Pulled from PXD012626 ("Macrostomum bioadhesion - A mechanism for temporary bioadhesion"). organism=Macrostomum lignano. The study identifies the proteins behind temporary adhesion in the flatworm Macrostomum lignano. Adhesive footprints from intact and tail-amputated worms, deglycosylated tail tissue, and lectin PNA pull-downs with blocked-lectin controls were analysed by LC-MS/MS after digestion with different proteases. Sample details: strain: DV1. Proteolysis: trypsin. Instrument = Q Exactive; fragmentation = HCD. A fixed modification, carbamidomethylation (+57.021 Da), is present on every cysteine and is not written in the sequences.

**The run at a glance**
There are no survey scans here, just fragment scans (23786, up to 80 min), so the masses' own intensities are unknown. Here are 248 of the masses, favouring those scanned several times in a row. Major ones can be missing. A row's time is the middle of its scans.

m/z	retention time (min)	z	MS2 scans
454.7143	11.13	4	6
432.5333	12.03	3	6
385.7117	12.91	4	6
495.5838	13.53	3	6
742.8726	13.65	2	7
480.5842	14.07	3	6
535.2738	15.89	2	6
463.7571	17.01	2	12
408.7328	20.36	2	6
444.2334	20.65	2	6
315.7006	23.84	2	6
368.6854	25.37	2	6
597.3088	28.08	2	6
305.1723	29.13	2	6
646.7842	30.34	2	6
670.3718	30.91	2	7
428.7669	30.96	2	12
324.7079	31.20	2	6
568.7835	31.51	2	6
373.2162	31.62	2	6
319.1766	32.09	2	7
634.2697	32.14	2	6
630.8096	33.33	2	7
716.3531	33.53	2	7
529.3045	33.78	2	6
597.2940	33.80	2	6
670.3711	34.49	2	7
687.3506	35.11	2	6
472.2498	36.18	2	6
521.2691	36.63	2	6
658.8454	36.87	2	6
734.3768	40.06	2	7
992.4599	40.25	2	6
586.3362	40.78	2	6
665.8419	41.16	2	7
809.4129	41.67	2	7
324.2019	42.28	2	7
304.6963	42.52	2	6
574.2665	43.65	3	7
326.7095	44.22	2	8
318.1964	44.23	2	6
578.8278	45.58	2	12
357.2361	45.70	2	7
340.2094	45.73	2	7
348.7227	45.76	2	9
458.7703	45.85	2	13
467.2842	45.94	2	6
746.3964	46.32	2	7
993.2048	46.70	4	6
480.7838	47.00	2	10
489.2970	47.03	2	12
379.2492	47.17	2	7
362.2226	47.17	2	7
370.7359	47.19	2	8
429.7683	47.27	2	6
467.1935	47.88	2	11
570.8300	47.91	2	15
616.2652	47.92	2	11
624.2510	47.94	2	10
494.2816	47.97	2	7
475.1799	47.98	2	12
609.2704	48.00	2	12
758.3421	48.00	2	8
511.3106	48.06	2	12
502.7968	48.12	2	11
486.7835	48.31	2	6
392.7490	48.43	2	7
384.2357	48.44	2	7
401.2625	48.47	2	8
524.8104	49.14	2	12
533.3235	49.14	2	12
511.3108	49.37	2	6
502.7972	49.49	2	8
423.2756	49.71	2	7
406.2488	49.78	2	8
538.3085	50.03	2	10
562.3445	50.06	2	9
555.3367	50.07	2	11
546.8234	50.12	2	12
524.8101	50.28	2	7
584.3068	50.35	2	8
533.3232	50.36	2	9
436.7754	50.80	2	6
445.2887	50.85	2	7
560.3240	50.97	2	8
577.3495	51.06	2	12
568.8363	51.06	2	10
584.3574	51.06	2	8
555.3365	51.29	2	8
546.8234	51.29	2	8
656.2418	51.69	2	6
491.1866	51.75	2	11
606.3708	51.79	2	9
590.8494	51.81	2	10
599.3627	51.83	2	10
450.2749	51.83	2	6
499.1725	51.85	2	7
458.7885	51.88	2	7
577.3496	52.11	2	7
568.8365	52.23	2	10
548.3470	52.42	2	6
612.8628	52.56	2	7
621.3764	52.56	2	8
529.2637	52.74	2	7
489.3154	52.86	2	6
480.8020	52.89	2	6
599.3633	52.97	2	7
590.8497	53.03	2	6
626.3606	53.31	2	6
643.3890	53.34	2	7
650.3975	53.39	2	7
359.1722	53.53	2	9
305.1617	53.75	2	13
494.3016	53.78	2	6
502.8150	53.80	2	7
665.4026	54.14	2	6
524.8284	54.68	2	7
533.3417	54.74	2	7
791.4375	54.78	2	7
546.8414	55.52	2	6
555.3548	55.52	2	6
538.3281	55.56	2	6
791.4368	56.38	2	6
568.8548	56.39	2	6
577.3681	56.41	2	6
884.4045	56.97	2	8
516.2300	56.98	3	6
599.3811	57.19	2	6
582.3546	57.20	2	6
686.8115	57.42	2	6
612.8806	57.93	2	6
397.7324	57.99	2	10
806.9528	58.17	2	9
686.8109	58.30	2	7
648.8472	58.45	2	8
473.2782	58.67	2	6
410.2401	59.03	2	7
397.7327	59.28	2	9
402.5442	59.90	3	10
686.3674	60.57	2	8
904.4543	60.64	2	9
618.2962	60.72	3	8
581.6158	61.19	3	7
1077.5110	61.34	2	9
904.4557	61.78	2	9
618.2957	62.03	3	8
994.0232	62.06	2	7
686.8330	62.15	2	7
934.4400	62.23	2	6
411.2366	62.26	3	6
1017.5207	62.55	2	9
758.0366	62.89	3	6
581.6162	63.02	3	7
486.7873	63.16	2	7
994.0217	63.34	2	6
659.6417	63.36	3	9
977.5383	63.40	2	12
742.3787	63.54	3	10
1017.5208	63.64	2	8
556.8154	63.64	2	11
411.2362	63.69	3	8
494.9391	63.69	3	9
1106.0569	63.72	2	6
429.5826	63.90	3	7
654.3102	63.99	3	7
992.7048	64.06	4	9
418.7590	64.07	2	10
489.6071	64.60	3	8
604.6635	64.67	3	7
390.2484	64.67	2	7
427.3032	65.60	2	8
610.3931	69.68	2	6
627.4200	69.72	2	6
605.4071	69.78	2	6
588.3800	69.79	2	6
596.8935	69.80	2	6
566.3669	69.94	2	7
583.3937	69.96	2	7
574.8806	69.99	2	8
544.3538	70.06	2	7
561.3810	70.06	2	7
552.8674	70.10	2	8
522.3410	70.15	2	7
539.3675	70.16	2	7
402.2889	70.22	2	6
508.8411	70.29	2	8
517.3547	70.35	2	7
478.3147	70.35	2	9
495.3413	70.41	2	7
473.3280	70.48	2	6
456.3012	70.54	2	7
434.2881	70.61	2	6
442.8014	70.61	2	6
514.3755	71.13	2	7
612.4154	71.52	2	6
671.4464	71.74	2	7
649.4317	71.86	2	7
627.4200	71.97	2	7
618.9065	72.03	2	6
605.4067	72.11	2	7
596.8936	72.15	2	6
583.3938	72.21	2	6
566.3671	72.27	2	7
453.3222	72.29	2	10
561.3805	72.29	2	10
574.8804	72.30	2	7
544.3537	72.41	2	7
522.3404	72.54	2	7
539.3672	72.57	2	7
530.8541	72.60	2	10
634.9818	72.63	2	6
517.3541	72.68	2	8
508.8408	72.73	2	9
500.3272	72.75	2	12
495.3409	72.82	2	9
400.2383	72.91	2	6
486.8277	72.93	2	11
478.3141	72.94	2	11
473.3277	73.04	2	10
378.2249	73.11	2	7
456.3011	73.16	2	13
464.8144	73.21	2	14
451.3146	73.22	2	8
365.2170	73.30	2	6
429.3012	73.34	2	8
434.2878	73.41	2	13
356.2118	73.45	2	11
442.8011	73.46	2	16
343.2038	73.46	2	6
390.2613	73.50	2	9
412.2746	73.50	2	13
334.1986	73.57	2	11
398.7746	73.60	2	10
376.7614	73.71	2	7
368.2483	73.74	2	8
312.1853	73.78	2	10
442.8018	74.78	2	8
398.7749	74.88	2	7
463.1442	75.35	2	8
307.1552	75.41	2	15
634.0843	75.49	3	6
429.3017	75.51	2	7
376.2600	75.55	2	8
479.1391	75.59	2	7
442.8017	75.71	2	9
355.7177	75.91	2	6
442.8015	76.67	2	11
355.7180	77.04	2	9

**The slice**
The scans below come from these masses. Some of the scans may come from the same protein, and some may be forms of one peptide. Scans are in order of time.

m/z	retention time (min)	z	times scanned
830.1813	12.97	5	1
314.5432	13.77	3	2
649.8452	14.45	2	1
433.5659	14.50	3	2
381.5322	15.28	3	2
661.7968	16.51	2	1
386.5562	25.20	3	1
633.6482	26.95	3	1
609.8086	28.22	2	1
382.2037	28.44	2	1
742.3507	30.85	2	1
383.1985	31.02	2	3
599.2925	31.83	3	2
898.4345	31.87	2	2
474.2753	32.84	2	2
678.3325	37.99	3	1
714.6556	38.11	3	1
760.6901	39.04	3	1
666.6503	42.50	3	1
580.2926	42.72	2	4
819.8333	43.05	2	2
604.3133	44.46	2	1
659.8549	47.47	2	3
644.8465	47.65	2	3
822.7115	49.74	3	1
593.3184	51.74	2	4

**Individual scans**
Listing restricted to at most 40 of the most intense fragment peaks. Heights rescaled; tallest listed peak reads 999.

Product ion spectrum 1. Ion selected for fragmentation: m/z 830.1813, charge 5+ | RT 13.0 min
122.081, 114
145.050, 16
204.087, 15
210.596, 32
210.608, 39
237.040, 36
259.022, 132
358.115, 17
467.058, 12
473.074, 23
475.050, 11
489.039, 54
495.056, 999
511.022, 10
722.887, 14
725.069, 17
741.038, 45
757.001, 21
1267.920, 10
Top candidate: no confident match

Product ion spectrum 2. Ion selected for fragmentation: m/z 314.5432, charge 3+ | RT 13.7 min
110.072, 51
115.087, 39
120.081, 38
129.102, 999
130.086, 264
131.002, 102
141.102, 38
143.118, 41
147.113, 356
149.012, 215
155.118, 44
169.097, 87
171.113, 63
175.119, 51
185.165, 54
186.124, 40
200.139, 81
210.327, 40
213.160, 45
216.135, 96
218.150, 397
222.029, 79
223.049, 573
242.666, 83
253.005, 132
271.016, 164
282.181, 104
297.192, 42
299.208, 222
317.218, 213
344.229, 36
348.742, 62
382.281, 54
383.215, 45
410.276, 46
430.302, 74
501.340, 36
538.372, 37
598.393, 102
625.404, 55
Top candidate: SKKPALVAK (confidence 0.99)
Assigned peaks: 129.102 = y1-H2O | 218.150 = y2 | 147.113 = y1 | 130.086 = y1-NH3 | 299.208 = y3-H2O | 317.218 = y3 | 282.181 = internal PAL | 598.393 = y6 | 216.135 = b2 | 200.139 = y2-H2O | 430.302 = y4 | 625.404 = b6 | 410.276 = internal KPAL | 297.192 = internal KPA | 344.229 = b3 | 501.340 = y5

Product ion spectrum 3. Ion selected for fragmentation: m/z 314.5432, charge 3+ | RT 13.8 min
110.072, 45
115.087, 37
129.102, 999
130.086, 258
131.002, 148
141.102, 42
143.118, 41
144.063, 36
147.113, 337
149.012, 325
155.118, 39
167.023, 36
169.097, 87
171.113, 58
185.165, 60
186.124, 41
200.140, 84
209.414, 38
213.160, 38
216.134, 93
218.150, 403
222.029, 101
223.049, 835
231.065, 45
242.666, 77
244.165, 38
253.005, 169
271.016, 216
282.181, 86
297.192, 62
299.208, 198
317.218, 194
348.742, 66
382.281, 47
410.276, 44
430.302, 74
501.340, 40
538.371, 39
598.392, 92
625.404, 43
The same precursor as scan 2 and at about the same time. Recurring here: that scan's b2, b6, y1, y2, y3, y4, y5 and y6.
Top candidate: SKKPALVAK (confidence 0.99)
Assigned peaks: 129.102 = y1-H2O | 218.150 = y2 | 147.113 = y1 | 130.086 = y1-NH3 | 299.208 = y3-H2O | 317.218 = y3 | 216.134 = b2 | 598.392 = y6 | 282.181 = internal PAL | 200.140 = y2-H2O | 430.302 = y4 | 297.192 = internal KPA | 410.276 = internal KPAL | 625.404 = b6 | 501.340 = y5

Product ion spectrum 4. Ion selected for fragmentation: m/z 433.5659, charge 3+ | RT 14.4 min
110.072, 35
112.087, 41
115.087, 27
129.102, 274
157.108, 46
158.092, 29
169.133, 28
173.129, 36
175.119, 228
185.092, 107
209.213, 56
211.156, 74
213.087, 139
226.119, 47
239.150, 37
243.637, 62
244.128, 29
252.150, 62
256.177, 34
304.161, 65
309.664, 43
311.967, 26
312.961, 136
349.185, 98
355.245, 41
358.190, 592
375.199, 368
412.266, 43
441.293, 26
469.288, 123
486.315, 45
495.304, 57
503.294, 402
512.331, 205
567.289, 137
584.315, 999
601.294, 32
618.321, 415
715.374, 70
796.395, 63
Top candidate: RVVGGDPDKAER (confidence 0.99)
Assigned peaks: 584.315 = b6 | 358.190 = y6²⁺ | 618.321 = y5 | 503.294 = y4 | 375.199 = y3 | 175.119 = y1 | 213.087 = internal DP | 567.289 = b6-NH3 | 469.288 = b5 | 185.092 = internal DP-CO | 349.185 = y6-H2O²⁺ | 715.374 = y6 | 304.161 = y2 | 796.395 = b8 | 252.150 = y4²⁺ | 243.637 = y4-NH3²⁺ | 157.108 = y1-H2O | 412.266 = b4 | 309.664 = y5²⁺ | 355.245 = b3 | 112.087 = imm. R-NH3 | 239.150 = b2-NH3 | 256.177 = b2 | 601.294 = y5-NH3 | 158.092 = y1-NH3 | 244.128 = internal DK | 441.293 = a5

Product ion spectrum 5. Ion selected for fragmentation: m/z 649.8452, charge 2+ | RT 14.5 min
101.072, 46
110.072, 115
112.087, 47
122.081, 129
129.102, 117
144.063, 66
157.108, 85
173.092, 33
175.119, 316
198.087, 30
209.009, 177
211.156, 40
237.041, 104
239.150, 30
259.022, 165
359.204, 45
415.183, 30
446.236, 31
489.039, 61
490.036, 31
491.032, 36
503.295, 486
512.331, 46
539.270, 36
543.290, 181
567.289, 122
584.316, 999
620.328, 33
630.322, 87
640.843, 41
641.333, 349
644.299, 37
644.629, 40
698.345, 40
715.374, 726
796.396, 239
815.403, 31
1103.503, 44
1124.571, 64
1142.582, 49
The same neutral mass as scan 4, at another charge and at about the same time. Recurring here: scan 4's b6, b8, y1, y4 and y6.
Top candidate: RVVGGDPDKAER (confidence 0.90)
Assigned peaks: 584.316 = b6 | 715.374 = y6 | 503.295 = y4 | 641.333 = p-NH3²⁺ | 175.119 = y1 | 796.396 = b8 | 567.289 = b6-NH3 | 157.108 = y1-H2O | 1124.571 = b11 | 1142.582 = y11 | 112.087 = imm. R-NH3 | 640.843 = p-H2O²⁺ | 698.345 = y6-NH3 | 239.150 = b2-NH3
Probably mixed in: QSLGHGQHGSGSGQSPSPSR, 3+, precursor 649.97. Ions: 359.204 = y3 | 446.236 = y4 | 543.290 = y5 | 630.322 = y6 | 815.403 = y8 | 1103.503 = y12

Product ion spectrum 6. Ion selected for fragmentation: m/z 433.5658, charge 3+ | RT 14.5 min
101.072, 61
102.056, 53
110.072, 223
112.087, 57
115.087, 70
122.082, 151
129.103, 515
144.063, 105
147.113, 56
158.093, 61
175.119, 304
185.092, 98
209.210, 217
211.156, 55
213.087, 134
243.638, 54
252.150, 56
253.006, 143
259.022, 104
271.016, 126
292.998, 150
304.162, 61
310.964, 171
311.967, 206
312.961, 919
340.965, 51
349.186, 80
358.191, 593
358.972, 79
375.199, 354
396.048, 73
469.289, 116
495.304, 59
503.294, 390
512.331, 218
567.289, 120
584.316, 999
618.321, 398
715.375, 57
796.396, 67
The same neutral mass as scan 5, at another charge and at about the same time. Recurring here: that scan's b6, b8, y1, y4 and y6.
Top candidate: RVVGGDPDKAER (confidence 0.99)
Assigned peaks: 584.316 = b6 | 358.191 = y6²⁺ | 618.321 = y5 | 503.294 = y4 | 375.199 = y3 | 175.119 = y1 | 213.087 = internal DP | 567.289 = b6-NH3 | 469.289 = b5 | 185.092 = internal DP-CO | 349.186 = y6-H2O²⁺ | 796.396 = b8 | 158.093 = y1-NH3 | 304.162 = y2 | 112.087 = imm. R-NH3 | 715.375 = y6 | 252.150 = y4²⁺ | 243.638 = y4-NH3²⁺ | 102.056 = imm. E

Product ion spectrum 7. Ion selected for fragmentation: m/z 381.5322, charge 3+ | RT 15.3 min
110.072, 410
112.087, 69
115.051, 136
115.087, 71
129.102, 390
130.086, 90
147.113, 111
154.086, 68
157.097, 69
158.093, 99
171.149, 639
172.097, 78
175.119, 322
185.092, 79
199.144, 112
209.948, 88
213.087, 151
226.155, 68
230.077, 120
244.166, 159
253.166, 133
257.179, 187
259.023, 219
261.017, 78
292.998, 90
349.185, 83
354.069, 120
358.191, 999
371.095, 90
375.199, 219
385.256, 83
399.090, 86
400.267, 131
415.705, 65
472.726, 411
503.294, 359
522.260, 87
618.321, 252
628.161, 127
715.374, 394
Against scan 6, this peptide measures about 156.10 Da lighter. The peaks in common include scan 6's y1, y3, y4, y5, y6 and y6²⁺.
Top candidate: VVGGDPDKAER (confidence 0.99)
Assigned peaks: 358.191 = y6²⁺ | 171.149 = a2 | 472.726 = y9²⁺ | 715.374 = y6 | 129.102 = internal VG-CO | 503.294 = y4 | 175.119 = y1 | 618.321 = y5 | 375.199 = y3 | 213.087 = internal DP | 115.051 = internal GG | 230.077 = internal GGD | 199.144 = b2 | 158.093 = y1-NH3 | 522.260 = y10²⁺ | 349.185 = y6-H2O²⁺ | 185.092 = internal DP-CO | 157.097 = internal VG | 112.087 = imm. R-NH3 | 415.705 = y7²⁺

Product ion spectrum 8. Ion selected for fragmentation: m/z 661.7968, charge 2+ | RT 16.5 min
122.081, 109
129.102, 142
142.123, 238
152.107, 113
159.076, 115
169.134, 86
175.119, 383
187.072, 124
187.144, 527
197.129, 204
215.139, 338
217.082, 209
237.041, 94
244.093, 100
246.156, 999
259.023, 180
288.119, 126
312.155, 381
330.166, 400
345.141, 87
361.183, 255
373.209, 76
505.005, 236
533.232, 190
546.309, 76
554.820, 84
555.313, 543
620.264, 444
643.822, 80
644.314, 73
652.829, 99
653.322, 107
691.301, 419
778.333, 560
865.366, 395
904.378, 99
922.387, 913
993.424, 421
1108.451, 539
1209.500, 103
Top candidate: LTDAGSSASGDDAR (confidence 0.99)
Assigned peaks: 246.156 = y2 | 922.387 = y10 | 778.333 = y8 | 1108.451 = y12 | 187.144 = a2 | 620.264 = y6 | 993.424 = y11 | 691.301 = y7 | 330.166 = b3 | 865.366 = y9 | 175.119 = y1 | 312.155 = b3-H2O | 215.139 = b2 | 361.183 = y3 | 217.082 = internal TD | 197.129 = b2-H2O | 533.232 = y5 | 288.119 = internal TDA | 187.072 = internal DA | 159.076 = internal SA | 1209.500 = y13 | 244.093 = internal DAG | 904.378 = y10-H2O | 345.141 = internal TDAG

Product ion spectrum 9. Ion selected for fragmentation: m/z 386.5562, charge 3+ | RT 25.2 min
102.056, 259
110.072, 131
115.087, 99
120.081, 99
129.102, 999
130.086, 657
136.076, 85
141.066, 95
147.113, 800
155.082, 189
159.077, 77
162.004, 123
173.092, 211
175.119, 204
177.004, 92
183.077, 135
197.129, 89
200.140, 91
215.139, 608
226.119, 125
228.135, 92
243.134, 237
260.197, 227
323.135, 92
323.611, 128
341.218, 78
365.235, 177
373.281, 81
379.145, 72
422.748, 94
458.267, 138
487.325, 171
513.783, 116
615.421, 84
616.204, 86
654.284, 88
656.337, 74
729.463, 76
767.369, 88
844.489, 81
Top candidate: LEADNKNLLK (confidence 0.99)
Assigned peaks: 129.102 = y1-H2O | 147.113 = y1 | 130.086 = y1-NH3 | 215.139 = a2 | 102.056 = imm. E | 243.134 = b2 | 260.197 = y2 | 365.235 = y6²⁺ | 487.325 = y4 | 458.267 = y8²⁺ | 513.783 = y9-H2O²⁺ | 422.748 = y7²⁺ | 228.135 = internal NL | 200.140 = internal NL-CO | 767.369 = b7-H2O | 615.421 = y5 | 844.489 = y7 | 373.281 = y3 | 341.218 = internal NLL | 729.463 = y6

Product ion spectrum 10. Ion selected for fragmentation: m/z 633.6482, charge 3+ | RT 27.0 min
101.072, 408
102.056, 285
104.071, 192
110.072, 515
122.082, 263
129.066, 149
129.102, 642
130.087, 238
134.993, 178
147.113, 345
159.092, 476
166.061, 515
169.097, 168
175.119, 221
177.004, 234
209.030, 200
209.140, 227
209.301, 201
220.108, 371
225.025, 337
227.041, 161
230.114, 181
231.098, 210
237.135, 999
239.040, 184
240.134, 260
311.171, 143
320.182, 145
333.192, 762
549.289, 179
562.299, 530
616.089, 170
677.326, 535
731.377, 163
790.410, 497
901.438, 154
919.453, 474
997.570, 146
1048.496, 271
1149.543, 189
Top candidate: VHKEQQTEELDTQWK (confidence 0.99)
Assigned peaks: 237.135 = b2 | 333.192 = y2 | 129.102 = y1-H2O | 677.326 = y5 | 562.299 = y4 | 110.072 = imm. H | 790.410 = y6 | 159.092 = imm. W | 919.453 = y7 | 101.072 = imm. Q | 147.113 = y1 | 102.056 = imm. E | 1048.496 = y8 | 130.087 = y1-NH3 | 209.140 = a2 | 231.098 = internal TE | 1149.543 = y9 | 230.114 = internal QT | 901.438 = y7-H2O

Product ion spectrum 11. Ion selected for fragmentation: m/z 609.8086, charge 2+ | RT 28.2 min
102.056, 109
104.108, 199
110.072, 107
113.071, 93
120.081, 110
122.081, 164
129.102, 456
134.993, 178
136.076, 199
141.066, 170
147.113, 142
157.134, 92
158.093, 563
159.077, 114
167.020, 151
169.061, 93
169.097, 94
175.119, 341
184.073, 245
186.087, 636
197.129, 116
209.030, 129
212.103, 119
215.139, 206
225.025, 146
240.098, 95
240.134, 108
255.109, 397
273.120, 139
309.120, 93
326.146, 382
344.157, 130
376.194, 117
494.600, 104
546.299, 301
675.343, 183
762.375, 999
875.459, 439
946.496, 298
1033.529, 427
Top candidate: NASAISEAVNSR (confidence 0.99)
Assigned peaks: 762.375 = y7 | 186.087 = b2 | 158.093 = a2 | 875.459 = y8 | 1033.529 = y10 | 255.109 = b3-H2O | 326.146 = b4-H2O | 175.119 = y1 | 546.299 = y5 | 946.496 = y9 | 675.343 = y6 | 141.066 = internal AS-H2O | 273.120 = b3 | 344.157 = b4 | 376.194 = y3 | 159.077 = internal AS | 102.056 = imm. E | 169.061 = b2-NH3

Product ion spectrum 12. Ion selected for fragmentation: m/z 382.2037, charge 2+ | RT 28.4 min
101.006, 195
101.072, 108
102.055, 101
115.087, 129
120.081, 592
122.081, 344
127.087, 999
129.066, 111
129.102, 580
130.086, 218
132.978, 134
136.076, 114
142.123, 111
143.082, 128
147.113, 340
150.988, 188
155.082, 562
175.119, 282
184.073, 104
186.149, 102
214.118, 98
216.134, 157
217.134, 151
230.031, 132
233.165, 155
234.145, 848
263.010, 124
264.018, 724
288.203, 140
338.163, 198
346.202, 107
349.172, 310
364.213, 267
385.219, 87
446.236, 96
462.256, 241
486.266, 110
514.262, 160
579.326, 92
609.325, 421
Top candidate: GPFLDSK (confidence 0.99)
Assigned peaks: 127.087 = a2 | 234.145 = y2 | 120.081 = imm. F | 129.102 = y1-H2O | 155.082 = b2 | 609.325 = y5 | 147.113 = y1 | 349.172 = y3 | 462.256 = y4 | 130.086 = y1-NH3 | 216.134 = y2-H2O

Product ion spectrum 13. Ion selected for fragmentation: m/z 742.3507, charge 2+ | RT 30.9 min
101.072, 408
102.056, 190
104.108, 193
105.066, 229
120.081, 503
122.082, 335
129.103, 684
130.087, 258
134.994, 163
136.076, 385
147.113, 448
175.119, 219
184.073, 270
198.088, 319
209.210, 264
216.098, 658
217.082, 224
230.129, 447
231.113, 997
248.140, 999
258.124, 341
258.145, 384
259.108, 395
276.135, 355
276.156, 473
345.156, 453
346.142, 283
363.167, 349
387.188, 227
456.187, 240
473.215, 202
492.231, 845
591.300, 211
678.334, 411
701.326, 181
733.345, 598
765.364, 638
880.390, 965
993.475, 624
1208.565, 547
Top candidate: QFSQLDSSVSEEK (confidence 0.99)
Assigned peaks: 248.140 = a2 | 880.390 = y8 | 492.231 = y4 | 129.103 = y1-H2O | 216.098 = internal SQ | 765.364 = y7 | 993.475 = y9 | 733.345 = p-H2O²⁺ | 120.081 = imm. F | 276.156 = y2 | 345.156 = b3-H2O | 147.113 = y1 | 678.334 = y6 | 101.072 = a1 | 259.108 = b2-NH3 | 258.145 = y2-H2O | 276.135 = b2 | 363.167 = b3 | 258.124 = b2-H2O | 198.088 = internal SQ-H2O | 346.142 = b3-NH3 | 130.087 = y1-NH3 | 387.188 = y3-H2O | 217.082 = internal SE | 591.300 = y5 | 473.215 = b4-H2O | 102.056 = imm. E | 701.326 = b6-H2O

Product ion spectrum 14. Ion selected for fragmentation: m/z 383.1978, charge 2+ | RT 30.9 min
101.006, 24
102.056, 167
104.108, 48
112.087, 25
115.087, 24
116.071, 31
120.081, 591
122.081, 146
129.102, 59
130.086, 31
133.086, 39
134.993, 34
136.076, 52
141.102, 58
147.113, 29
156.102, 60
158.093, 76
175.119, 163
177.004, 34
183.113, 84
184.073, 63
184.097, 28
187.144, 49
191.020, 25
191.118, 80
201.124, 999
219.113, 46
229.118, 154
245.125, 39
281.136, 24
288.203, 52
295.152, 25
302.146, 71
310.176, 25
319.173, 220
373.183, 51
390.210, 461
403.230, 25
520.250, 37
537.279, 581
Top candidate: DLFAGSR (confidence 0.98)
Assigned peaks: 201.124 = a2 | 120.081 = imm. F | 537.279 = y5 | 390.210 = y4 | 319.173 = y3 | 175.119 = y1 | 229.118 = b2 | 191.118 = internal FA-CO | 158.093 = y1-NH3 | 302.146 = y3-NH3 | 373.183 = y4-NH3 | 219.113 = internal FA | 245.125 = y2-NH3 | 520.250 = y5-NH3 | 112.087 = imm. R-NH3

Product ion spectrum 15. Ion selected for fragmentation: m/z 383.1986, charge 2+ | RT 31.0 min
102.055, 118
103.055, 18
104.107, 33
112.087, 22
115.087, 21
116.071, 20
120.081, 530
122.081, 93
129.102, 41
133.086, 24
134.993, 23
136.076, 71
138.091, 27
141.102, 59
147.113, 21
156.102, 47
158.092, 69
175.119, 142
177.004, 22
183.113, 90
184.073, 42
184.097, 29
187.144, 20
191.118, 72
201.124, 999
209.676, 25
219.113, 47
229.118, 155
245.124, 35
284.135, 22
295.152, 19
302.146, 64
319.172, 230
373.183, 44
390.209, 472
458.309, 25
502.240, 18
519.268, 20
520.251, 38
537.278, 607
The same precursor as scan 14 and at about the same time. Shared peaks include that scan's b2, y1, y3, y4 and y5.
Top candidate: DLFAGSR (confidence 0.95)
Assigned peaks: 201.124 = a2 | 537.278 = y5 | 120.081 = imm. F | 390.209 = y4 | 319.172 = y3 | 229.118 = b2 | 175.119 = y1 | 191.118 = internal FA-CO | 158.092 = y1-NH3 | 302.146 = y3-NH3 | 219.113 = internal FA | 373.183 = y4-NH3 | 520.251 = y5-NH3 | 245.124 = y2-NH3 | 112.087 = imm. R-NH3 | 519.268 = y5-H2O

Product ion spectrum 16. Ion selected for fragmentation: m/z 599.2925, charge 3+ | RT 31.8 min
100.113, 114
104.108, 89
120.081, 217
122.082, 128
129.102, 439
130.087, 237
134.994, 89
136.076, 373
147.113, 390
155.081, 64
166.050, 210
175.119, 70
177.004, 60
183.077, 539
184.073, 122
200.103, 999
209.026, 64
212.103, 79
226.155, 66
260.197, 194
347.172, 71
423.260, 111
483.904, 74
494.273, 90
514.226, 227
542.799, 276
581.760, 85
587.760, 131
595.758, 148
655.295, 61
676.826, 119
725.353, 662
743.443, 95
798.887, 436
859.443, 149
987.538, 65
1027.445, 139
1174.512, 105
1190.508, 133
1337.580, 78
Top candidate: AQFPNASRDEQEYIK (confidence 0.90)
Assigned peaks: 200.103 = b2 | 725.353 = y12²⁺ | 183.077 = b2-NH3 | 129.102 = y1-H2O | 798.887 = y13²⁺ | 147.113 = y1 | 136.076 = imm. Y | 130.087 = y1-NH3 | 120.081 = imm. F | 260.197 = y2 | 676.826 = y11²⁺ | 423.260 = y3 | 212.103 = internal PN | 483.904 = y12³⁺ | 347.172 = b3

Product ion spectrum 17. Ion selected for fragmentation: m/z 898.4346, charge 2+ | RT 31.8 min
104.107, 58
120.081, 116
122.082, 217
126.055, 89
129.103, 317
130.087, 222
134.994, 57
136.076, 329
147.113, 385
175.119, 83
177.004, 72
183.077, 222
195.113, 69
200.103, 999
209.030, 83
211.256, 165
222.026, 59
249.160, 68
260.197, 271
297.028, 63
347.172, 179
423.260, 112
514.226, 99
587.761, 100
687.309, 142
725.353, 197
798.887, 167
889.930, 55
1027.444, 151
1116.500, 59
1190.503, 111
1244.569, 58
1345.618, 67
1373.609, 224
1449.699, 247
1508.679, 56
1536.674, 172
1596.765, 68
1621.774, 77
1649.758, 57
The same neutral mass as scan 16, in a different charge state and at about the same time. Recurring here: that scan's b2, b3, y1, y2, y3, y12²⁺ and y13²⁺.
Top candidate: AQFPNASRDEQEYIK (confidence 0.99)
Assigned peaks: 200.103 = b2 | 147.113 = y1 | 136.076 = imm. Y | 129.103 = y1-H2O | 260.197 = y2 | 1449.699 = y12 | 1373.609 = b12 | 130.087 = y1-NH3 | 183.077 = b2-NH3 | 725.353 = y12²⁺ | 347.172 = b3 | 1536.674 = b13 | 798.887 = y13²⁺ | 687.309 = b12²⁺ | 120.081 = imm. F | 423.260 = y3 | 1596.765 = y13 | 1345.618 = a12 | 1116.500 = b10 | 1244.569 = b11 | 1649.758 = b14 | 1508.679 = a13

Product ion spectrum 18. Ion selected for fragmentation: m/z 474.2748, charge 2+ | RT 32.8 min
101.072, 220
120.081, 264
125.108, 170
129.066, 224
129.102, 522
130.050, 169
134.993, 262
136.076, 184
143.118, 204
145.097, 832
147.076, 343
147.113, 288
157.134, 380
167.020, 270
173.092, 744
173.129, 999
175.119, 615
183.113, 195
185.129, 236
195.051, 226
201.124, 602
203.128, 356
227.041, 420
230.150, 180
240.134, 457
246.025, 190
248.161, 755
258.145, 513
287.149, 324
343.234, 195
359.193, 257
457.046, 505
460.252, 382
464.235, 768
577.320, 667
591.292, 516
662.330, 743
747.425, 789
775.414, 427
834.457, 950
Top candidate: LSGLLSETK (confidence 0.99)
Assigned peaks: 173.129 = a2 | 834.457 = y8 | 747.425 = y7 | 464.235 = y4 | 248.161 = y2 | 577.320 = y5 | 201.124 = b2 | 129.102 = y1-H2O | 258.145 = b3 | 240.134 = b3-H2O | 147.113 = y1 | 359.193 = y3-H2O | 183.113 = b2-H2O | 230.150 = a3

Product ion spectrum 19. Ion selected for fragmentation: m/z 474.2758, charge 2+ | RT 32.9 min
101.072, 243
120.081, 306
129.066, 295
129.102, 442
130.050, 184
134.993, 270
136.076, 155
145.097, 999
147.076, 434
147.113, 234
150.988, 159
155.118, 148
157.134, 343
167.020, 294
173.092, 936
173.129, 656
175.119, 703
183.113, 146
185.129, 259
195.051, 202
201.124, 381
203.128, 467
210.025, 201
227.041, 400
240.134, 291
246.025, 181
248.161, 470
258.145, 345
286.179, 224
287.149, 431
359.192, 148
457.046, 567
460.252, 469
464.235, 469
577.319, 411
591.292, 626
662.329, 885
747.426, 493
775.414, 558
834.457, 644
The same precursor as scan 18 and at about the same time. Shared peaks include scan 18's b2, b3, y1, y2, y4, y5, y7 and y8.
Top candidate: LSGLLSETK (confidence 0.99)
Assigned peaks: 173.129 = a2 | 834.457 = y8 | 747.426 = y7 | 248.161 = y2 | 464.235 = y4 | 129.102 = y1-H2O | 577.319 = y5 | 201.124 = b2 | 258.145 = b3 | 240.134 = b3-H2O | 147.113 = y1 | 359.192 = y3-H2O | 183.113 = b2-H2O

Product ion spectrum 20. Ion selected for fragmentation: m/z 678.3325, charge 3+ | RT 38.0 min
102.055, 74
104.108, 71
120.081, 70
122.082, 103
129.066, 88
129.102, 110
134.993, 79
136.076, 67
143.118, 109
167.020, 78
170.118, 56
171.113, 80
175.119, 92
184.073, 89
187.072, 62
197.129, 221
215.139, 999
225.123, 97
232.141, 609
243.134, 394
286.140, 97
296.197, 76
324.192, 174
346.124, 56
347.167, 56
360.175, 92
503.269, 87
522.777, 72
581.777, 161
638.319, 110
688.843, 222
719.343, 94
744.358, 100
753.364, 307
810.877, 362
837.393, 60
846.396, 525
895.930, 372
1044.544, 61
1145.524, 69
Top candidate: EIVADETISQLDTDRDGR (confidence 0.99)
Assigned peaks: 215.139 = a2 | 232.141 = y2 | 846.396 = y15²⁺ | 243.134 = b2 | 895.930 = y16²⁺ | 810.877 = y14²⁺ | 753.364 = y13²⁺ | 688.843 = y12²⁺ | 324.192 = b3-H2O | 581.777 = y10²⁺ | 638.319 = y11²⁺ | 143.118 = internal VA-CO | 744.358 = y13-H2O²⁺ | 225.123 = b2-H2O | 286.140 = internal VAD | 719.343 = y6 | 360.175 = y6²⁺ | 175.119 = y1 | 503.269 = y4 | 171.113 = internal VA | 102.055 = a1 | 1145.524 = y10-NH3 | 187.072 = internal AD | 837.393 = y15-H2O²⁺ | 346.124 = internal DET | 347.167 = y3

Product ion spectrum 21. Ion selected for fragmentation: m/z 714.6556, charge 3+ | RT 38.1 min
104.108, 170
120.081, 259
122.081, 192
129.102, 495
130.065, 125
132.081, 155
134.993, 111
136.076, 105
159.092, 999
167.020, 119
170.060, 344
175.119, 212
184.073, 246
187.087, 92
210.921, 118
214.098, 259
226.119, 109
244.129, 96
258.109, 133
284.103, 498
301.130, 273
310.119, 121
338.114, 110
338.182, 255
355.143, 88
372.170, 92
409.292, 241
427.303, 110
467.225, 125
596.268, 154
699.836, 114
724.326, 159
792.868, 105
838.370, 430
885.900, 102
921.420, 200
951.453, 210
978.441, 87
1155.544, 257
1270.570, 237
Top candidate: WNAADADKDGFINQEEYR (confidence 0.99)
Assigned peaks: 159.092 = imm. W | 284.103 = b2-NH3 | 838.370 = y6 | 301.130 = b2 | 120.081 = imm. F | 1155.544 = y9 | 338.182 = y2 | 1270.570 = y10 | 175.119 = y1 | 951.453 = y7 | 921.420 = y16²⁺ | 724.326 = y5 | 596.268 = y4 | 258.109 = internal QE | 467.225 = y3 | 699.836 = y11²⁺ | 792.868 = y13²⁺ | 136.076 = imm. Y | 885.900 = y15²⁺ | 244.129 = internal DK | 372.170 = b3 | 355.143 = b3-NH3 | 978.441 = y17²⁺

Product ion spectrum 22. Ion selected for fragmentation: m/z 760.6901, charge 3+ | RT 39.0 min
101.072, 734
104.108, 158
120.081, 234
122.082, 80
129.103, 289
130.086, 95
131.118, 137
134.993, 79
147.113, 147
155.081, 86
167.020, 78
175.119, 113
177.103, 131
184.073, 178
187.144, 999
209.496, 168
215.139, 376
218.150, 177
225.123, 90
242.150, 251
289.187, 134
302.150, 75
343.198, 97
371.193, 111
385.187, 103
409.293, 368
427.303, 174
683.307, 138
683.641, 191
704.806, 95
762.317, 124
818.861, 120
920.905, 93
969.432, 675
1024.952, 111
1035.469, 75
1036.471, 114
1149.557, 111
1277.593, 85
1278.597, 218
Top candidate: TLQPGFLDEERDDEMSQAAK (confidence 0.90)
Assigned peaks: 187.144 = a2 | 101.072 = imm. Q | 969.432 = y17²⁺ | 215.139 = b2 | 129.103 = y1-H2O | 242.150 = internal LQ | 120.081 = imm. F | 218.150 = y2 | 147.113 = y1 | 289.187 = y3 | 762.317 = y13²⁺ | 818.861 = y14²⁺ | 1024.952 = y18-NH3²⁺ | 343.198 = b3 | 130.086 = y1-NH3 | 704.806 = y12²⁺ | 920.905 = y16²⁺ | 155.081 = internal PG | 302.150 = internal PGF

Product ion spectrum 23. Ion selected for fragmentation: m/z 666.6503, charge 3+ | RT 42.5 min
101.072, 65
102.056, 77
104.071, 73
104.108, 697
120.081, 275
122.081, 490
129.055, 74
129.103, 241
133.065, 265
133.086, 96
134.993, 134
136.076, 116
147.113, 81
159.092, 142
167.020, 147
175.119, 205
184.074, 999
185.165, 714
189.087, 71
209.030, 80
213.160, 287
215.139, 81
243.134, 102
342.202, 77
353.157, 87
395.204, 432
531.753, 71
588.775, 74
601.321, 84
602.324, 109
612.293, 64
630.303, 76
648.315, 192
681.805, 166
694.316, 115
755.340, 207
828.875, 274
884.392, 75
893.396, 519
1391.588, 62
Top candidate: VIEFFGENPRDSPDYGR (confidence 0.99)
Assigned peaks: 185.165 = a2 | 893.396 = y15²⁺ | 395.204 = y3 | 213.160 = b2 | 120.081 = imm. F | 828.875 = y14²⁺ | 755.340 = y13²⁺ | 175.119 = y1 | 681.805 = y12²⁺ | 136.076 = imm. Y | 694.316 = y6 | 243.134 = internal IE | 215.139 = internal IE-CO | 342.202 = b3 | 102.056 = imm. E | 884.392 = y15-H2O²⁺ | 588.775 = y10²⁺ | 531.753 = y9²⁺

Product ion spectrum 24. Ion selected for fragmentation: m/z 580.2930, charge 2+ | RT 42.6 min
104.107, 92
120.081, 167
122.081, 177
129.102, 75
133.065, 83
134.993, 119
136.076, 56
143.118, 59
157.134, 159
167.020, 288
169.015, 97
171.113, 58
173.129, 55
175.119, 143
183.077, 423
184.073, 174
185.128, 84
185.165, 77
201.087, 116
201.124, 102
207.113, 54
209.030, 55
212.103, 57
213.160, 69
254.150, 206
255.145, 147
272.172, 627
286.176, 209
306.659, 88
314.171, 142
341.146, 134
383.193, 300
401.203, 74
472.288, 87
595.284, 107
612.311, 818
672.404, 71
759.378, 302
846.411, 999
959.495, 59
Top candidate: [Acetyl]-SAISFPNEPR (confidence 0.99)
Assigned peaks: 846.411 = y7 | 612.311 = y5 | 272.172 = y2 | 183.077 = b2-H2O | 383.193 = b4-H2O | 286.176 = a3 | 120.081 = imm. F | 157.134 = internal AI-CO | 255.145 = y2-NH3 | 175.119 = y1 | 314.171 = b3 | 341.146 = internal PNE | 201.087 = b2 | 595.284 = y5-NH3 | 201.124 = internal IS | 306.659 = y5²⁺ | 185.128 = internal AI | 401.203 = b4 | 959.495 = y8 | 212.103 = internal PN | 173.129 = internal IS-CO

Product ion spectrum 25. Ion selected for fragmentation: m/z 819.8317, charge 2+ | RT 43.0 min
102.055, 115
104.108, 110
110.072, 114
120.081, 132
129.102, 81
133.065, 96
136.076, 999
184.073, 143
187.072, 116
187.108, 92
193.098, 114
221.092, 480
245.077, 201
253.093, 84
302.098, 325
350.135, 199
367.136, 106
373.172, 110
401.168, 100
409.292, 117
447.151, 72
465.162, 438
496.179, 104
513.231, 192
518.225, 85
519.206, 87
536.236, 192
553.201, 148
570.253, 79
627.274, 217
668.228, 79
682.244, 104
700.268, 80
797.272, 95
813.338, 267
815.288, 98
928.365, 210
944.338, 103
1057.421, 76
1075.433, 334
Top candidate: YGEDVFDGEGGHDEL (confidence 0.99)
Assigned peaks: 136.076 = imm. Y | 221.092 = b2 | 465.162 = b4 | 1075.433 = y10 | 302.098 = internal GED | 813.338 = y8 | 627.274 = y6 | 928.365 = y9 | 245.077 = internal ED | 350.135 = b3 | 513.231 = y4 | 120.081 = imm. F | 187.072 = internal GE | 102.055 = imm. E | 193.098 = a2 | 110.072 = imm. H | 367.136 = internal GGHD | 401.168 = internal GEDV | 253.093 = internal HD | 570.253 = y5 | 1057.421 = y10-H2O | 447.151 = b4-H2O

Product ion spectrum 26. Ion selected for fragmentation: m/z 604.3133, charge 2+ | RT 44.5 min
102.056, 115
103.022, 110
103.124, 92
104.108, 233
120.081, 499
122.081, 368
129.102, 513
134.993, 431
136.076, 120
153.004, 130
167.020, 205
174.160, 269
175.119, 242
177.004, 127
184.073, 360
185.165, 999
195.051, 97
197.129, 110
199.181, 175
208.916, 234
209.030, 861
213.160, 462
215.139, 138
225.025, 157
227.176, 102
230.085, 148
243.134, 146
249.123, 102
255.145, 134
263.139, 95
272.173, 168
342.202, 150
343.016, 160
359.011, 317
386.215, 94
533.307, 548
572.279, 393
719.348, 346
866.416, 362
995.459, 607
Against scan 23, this peptide measures about 790.32 Da lighter. Shared peaks include that scan's b2, b3 and y1.
Top candidate: VIEFFGENPR (confidence 0.90)
Assigned peaks: 185.165 = a2 | 995.459 = y8 | 120.081 = imm. F | 213.160 = b2 | 572.279 = y5 | 866.416 = y7 | 719.348 = y6 | 175.119 = y1 | 272.173 = y2 | 342.202 = b3 | 243.134 = internal IE | 215.139 = internal IE-CO | 255.145 = y2-NH3 | 102.056 = imm. E | 386.215 = y3

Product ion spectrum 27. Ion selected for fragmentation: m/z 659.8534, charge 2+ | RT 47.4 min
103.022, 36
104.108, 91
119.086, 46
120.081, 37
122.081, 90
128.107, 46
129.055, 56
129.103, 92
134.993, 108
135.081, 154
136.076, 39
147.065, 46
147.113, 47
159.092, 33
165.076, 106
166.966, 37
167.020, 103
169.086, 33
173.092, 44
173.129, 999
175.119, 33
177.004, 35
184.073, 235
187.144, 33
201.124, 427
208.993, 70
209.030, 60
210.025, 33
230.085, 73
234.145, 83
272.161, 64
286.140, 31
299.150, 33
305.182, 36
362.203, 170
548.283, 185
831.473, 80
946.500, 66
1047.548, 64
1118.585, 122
Top candidate: SIATDGLLWGASK (confidence 0.99)
Assigned peaks: 173.129 = a2 | 201.124 = b2 | 548.283 = y5 | 362.203 = y4 | 1118.585 = y11 | 129.103 = y1-H2O | 234.145 = y2 | 831.473 = y8 | 946.500 = y9 | 1047.548 = y10 | 272.161 = b3 | 147.113 = y1 | 173.092 = internal AT | 305.182 = y3 | 159.092 = imm. W | 286.140 = internal DGL

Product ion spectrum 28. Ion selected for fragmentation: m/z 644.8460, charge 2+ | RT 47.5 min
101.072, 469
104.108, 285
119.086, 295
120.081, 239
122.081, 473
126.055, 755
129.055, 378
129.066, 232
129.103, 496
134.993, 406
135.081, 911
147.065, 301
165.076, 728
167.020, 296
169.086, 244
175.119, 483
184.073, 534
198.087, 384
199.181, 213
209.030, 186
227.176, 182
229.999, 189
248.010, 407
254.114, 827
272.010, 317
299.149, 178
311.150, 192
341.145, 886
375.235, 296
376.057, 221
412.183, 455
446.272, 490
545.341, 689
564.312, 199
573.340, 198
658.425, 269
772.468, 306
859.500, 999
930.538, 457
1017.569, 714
Top candidate: [Acetyl]-TQSASNIVASLR (confidence 0.99)
Assigned peaks: 859.500 = y8 | 341.145 = b3-H2O | 254.114 = b2-H2O | 1017.569 = y10 | 545.341 = y5 | 446.272 = y4 | 175.119 = y1 | 101.072 = imm. Q | 930.538 = y9 | 412.183 = b4-H2O | 772.468 = y7 | 375.235 = y3 | 658.425 = y6 | 564.312 = y11-H2O²⁺

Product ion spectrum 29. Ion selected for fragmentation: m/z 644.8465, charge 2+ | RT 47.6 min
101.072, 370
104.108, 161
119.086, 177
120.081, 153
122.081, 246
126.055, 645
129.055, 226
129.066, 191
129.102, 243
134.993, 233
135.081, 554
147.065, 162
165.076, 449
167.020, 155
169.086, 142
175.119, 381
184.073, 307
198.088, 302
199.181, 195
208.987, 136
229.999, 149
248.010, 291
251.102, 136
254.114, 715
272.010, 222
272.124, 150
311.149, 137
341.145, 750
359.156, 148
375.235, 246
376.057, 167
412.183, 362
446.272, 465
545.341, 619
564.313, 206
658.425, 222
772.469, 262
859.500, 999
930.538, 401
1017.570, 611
Same precursor as scan 28 and at about the same time. The peaks in common include that scan's y3, y4, y5, y6, y7, y8, y9 and y10.
Top candidate: [Acetyl]-TQSASNIVASLR (confidence 0.99)
Assigned peaks: 859.500 = y8 | 341.145 = b3-H2O | 254.114 = b2-H2O | 545.341 = y5 | 1017.570 = y10 | 446.272 = y4 | 930.538 = y9 | 175.119 = y1 | 101.072 = imm. Q | 412.183 = b4-H2O | 772.469 = y7 | 375.235 = y3 | 658.425 = y6 | 564.313 = y11-H2O²⁺ | 272.124 = b2 | 359.156 = b3

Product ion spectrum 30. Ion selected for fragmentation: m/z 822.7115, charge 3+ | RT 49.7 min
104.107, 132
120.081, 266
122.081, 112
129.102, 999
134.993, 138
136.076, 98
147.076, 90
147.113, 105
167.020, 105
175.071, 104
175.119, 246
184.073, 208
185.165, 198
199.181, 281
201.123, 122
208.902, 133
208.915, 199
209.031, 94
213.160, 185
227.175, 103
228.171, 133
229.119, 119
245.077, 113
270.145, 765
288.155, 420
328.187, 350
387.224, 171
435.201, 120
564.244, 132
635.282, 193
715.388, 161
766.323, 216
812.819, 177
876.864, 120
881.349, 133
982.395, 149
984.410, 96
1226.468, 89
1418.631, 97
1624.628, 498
Top candidate: SSIVLDVKPWDDETDMAEMER (confidence 0.99)
Assigned peaks: 270.145 = b3-H2O | 1624.628 = y13 | 288.155 = b3 | 328.187 = internal VLD | 175.119 = y1 | 766.323 = y6 | 185.165 = internal IV-CO | 635.282 = y5 | 213.160 = internal IV | 812.819 = y13²⁺ | 387.224 = b4 | 982.395 = y8 | 228.171 = internal VK | 881.349 = y7 | 564.244 = y4 | 201.123 = internal SI | 876.864 = y14²⁺ | 435.201 = y3 | 229.119 = internal LD | 245.077 = internal DE | 175.071 = b2 | 147.076 = a2 | 1226.468 = y10

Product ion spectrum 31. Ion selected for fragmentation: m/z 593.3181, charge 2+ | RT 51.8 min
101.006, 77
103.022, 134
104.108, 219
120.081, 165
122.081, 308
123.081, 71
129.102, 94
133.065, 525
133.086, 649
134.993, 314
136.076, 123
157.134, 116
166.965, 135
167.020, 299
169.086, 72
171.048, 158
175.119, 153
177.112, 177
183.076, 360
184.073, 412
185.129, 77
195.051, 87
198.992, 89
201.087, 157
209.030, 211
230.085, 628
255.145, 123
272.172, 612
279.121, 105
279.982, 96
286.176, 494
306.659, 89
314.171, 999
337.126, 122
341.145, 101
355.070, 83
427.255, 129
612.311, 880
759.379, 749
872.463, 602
Top candidate: [Acetyl]-SAILFPNEPR (confidence 0.99)
Assigned peaks: 314.171 = b3 | 612.311 = y5 | 759.379 = y6 | 272.172 = y2 | 872.463 = y7 | 286.176 = a3 | 183.076 = b2-H2O | 120.081 = imm. F | 201.087 = b2 | 175.119 = y1 | 427.255 = b4 | 255.145 = y2-NH3 | 157.134 = internal AI-CO | 341.145 = internal PNE | 306.659 = y5²⁺ | 185.129 = internal AI

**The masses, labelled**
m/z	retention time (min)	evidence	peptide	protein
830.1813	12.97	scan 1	unassigned	-
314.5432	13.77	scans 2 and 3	SKKPALVAK	Translation elongation factor EF1B beta/delta subunit guanine nucleotide exchange domain-containing protein (A0A267GLP4)
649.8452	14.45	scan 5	RVVGGDPDKAER	Aldehyde dehydrogenase (A0A1I8IVZ0)
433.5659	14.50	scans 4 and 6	RVVGGDPDKAER	Aldehyde dehydrogenase (A0A1I8IVZ0)
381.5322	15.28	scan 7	VVGGDPDKAER	Aldehyde dehydrogenase (A0A1I8IVZ0)
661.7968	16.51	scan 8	LTDAGSSASGDDAR	Translation elongation factor EF1B beta/delta subunit guanine nucleotide exchange domain-containing protein (A0A267GLP4)
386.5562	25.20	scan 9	LEADNKNLLK	Translation elongation factor EF1B beta/delta subunit guanine nucleotide exchange domain-containing protein (A0A267GLP4)
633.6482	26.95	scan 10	VHKEQQTEELDTQWK	EF-hand domain-containing protein (A0A267GKA7)
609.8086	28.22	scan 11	NASAISEAVNSR	Aldehyde dehydrogenase (A0A1I8IVZ0)
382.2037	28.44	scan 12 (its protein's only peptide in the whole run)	GPFLDSK	WSC domain-containing protein (A0A267ENC3) (rests on one peptide)
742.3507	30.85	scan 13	QFSQLDSSVSEEK	EF-hand domain-containing protein (A0A267GKA7)
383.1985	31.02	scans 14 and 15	DLFAGSR	EF-hand domain-containing protein (A0A267GKA7)
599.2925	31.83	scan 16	AQFPNASRDEQEYIK	Translation elongation factor EF1B beta/delta subunit guanine nucleotide exchange domain-containing protein (A0A267GLP4)
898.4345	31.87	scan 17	AQFPNASRDEQEYIK	Translation elongation factor EF1B beta/delta subunit guanine nucleotide exchange domain-containing protein (A0A267GLP4)
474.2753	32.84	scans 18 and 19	LSGLLSETK	Aldehyde dehydrogenase (A0A1I8IVZ0)
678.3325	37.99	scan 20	EIVADETISQLDTDRDGR	EF-hand domain-containing protein (A0A267GKA7)
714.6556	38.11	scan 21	WNAADADKDGFINQEEYR	EF-hand domain-containing protein (A0A267GKA7)
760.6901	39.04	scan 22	TLQPGFLDEERDDEMSQAAK	EF-hand domain-containing protein (A0A267GKA7)
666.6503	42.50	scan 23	VIEFFGENPRDSPDYGR	Aldehyde dehydrogenase (A0A1I8IVZ0)
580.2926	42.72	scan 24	[Acetyl]-SAISFPNEPR	Translation elongation factor EF1B beta/delta subunit guanine nucleotide exchange domain-containing protein (A0A267GLP4)
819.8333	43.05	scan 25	YGEDVFDGEGGHDEL	EF-hand domain-containing protein (A0A267GKA7)
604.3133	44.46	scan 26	VIEFFGENPR	Aldehyde dehydrogenase (A0A1I8IVZ0)
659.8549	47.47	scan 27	SIATDGLLWGASK	Translation elongation factor EF1B beta/delta subunit guanine nucleotide exchange domain-containing protein (A0A267GLP4)
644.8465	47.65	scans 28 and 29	[Acetyl]-TQSASNIVASLR	Aldehyde dehydrogenase (A0A1I8IVZ0)
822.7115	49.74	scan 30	SSIVLDVKPWDDETDMAEMER	Translation elongation factor EF1B beta/delta subunit guanine nucleotide exchange domain-containing protein (A0A267GLP4)
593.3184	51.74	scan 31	[Acetyl]-SAILFPNEPR	a variant or close relative of Translation elongation factor EF1B beta/delta subunit guanine nucleotide exchange domain-containing protein (A0A267GLP4)

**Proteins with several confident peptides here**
- Scans 2, 3, 8, 9, 16, 17, 24, 27, 30 and 31: 8 peptides of Translation elongation factor EF1B beta/delta subunit guanine nucleotide exchange domain-containing protein (BOX15_Mlig005313g2, A0A267GLP4) or of its close relatives.
- Scans 4, 5, 6, 7, 11, 18, 19, 23, 26, 28 and 29: 7 peptides of Aldehyde dehydrogenase (A0A1I8IVZ0). These scans cover residues 2-13, 269-285, 295-303, 306-317 and 436-447 of its 481 residues.
- Scans 10, 13, 14, 15, 20, 21, 22 and 25: 7 peptides of EF-hand domain-containing protein (BOX15_Mlig031539g2, A0A267GKA7). These scans cover residues 98-110, 139-153, 170-189, 232-249, 262-279, 370-376 and 380-394 of its 394 residues.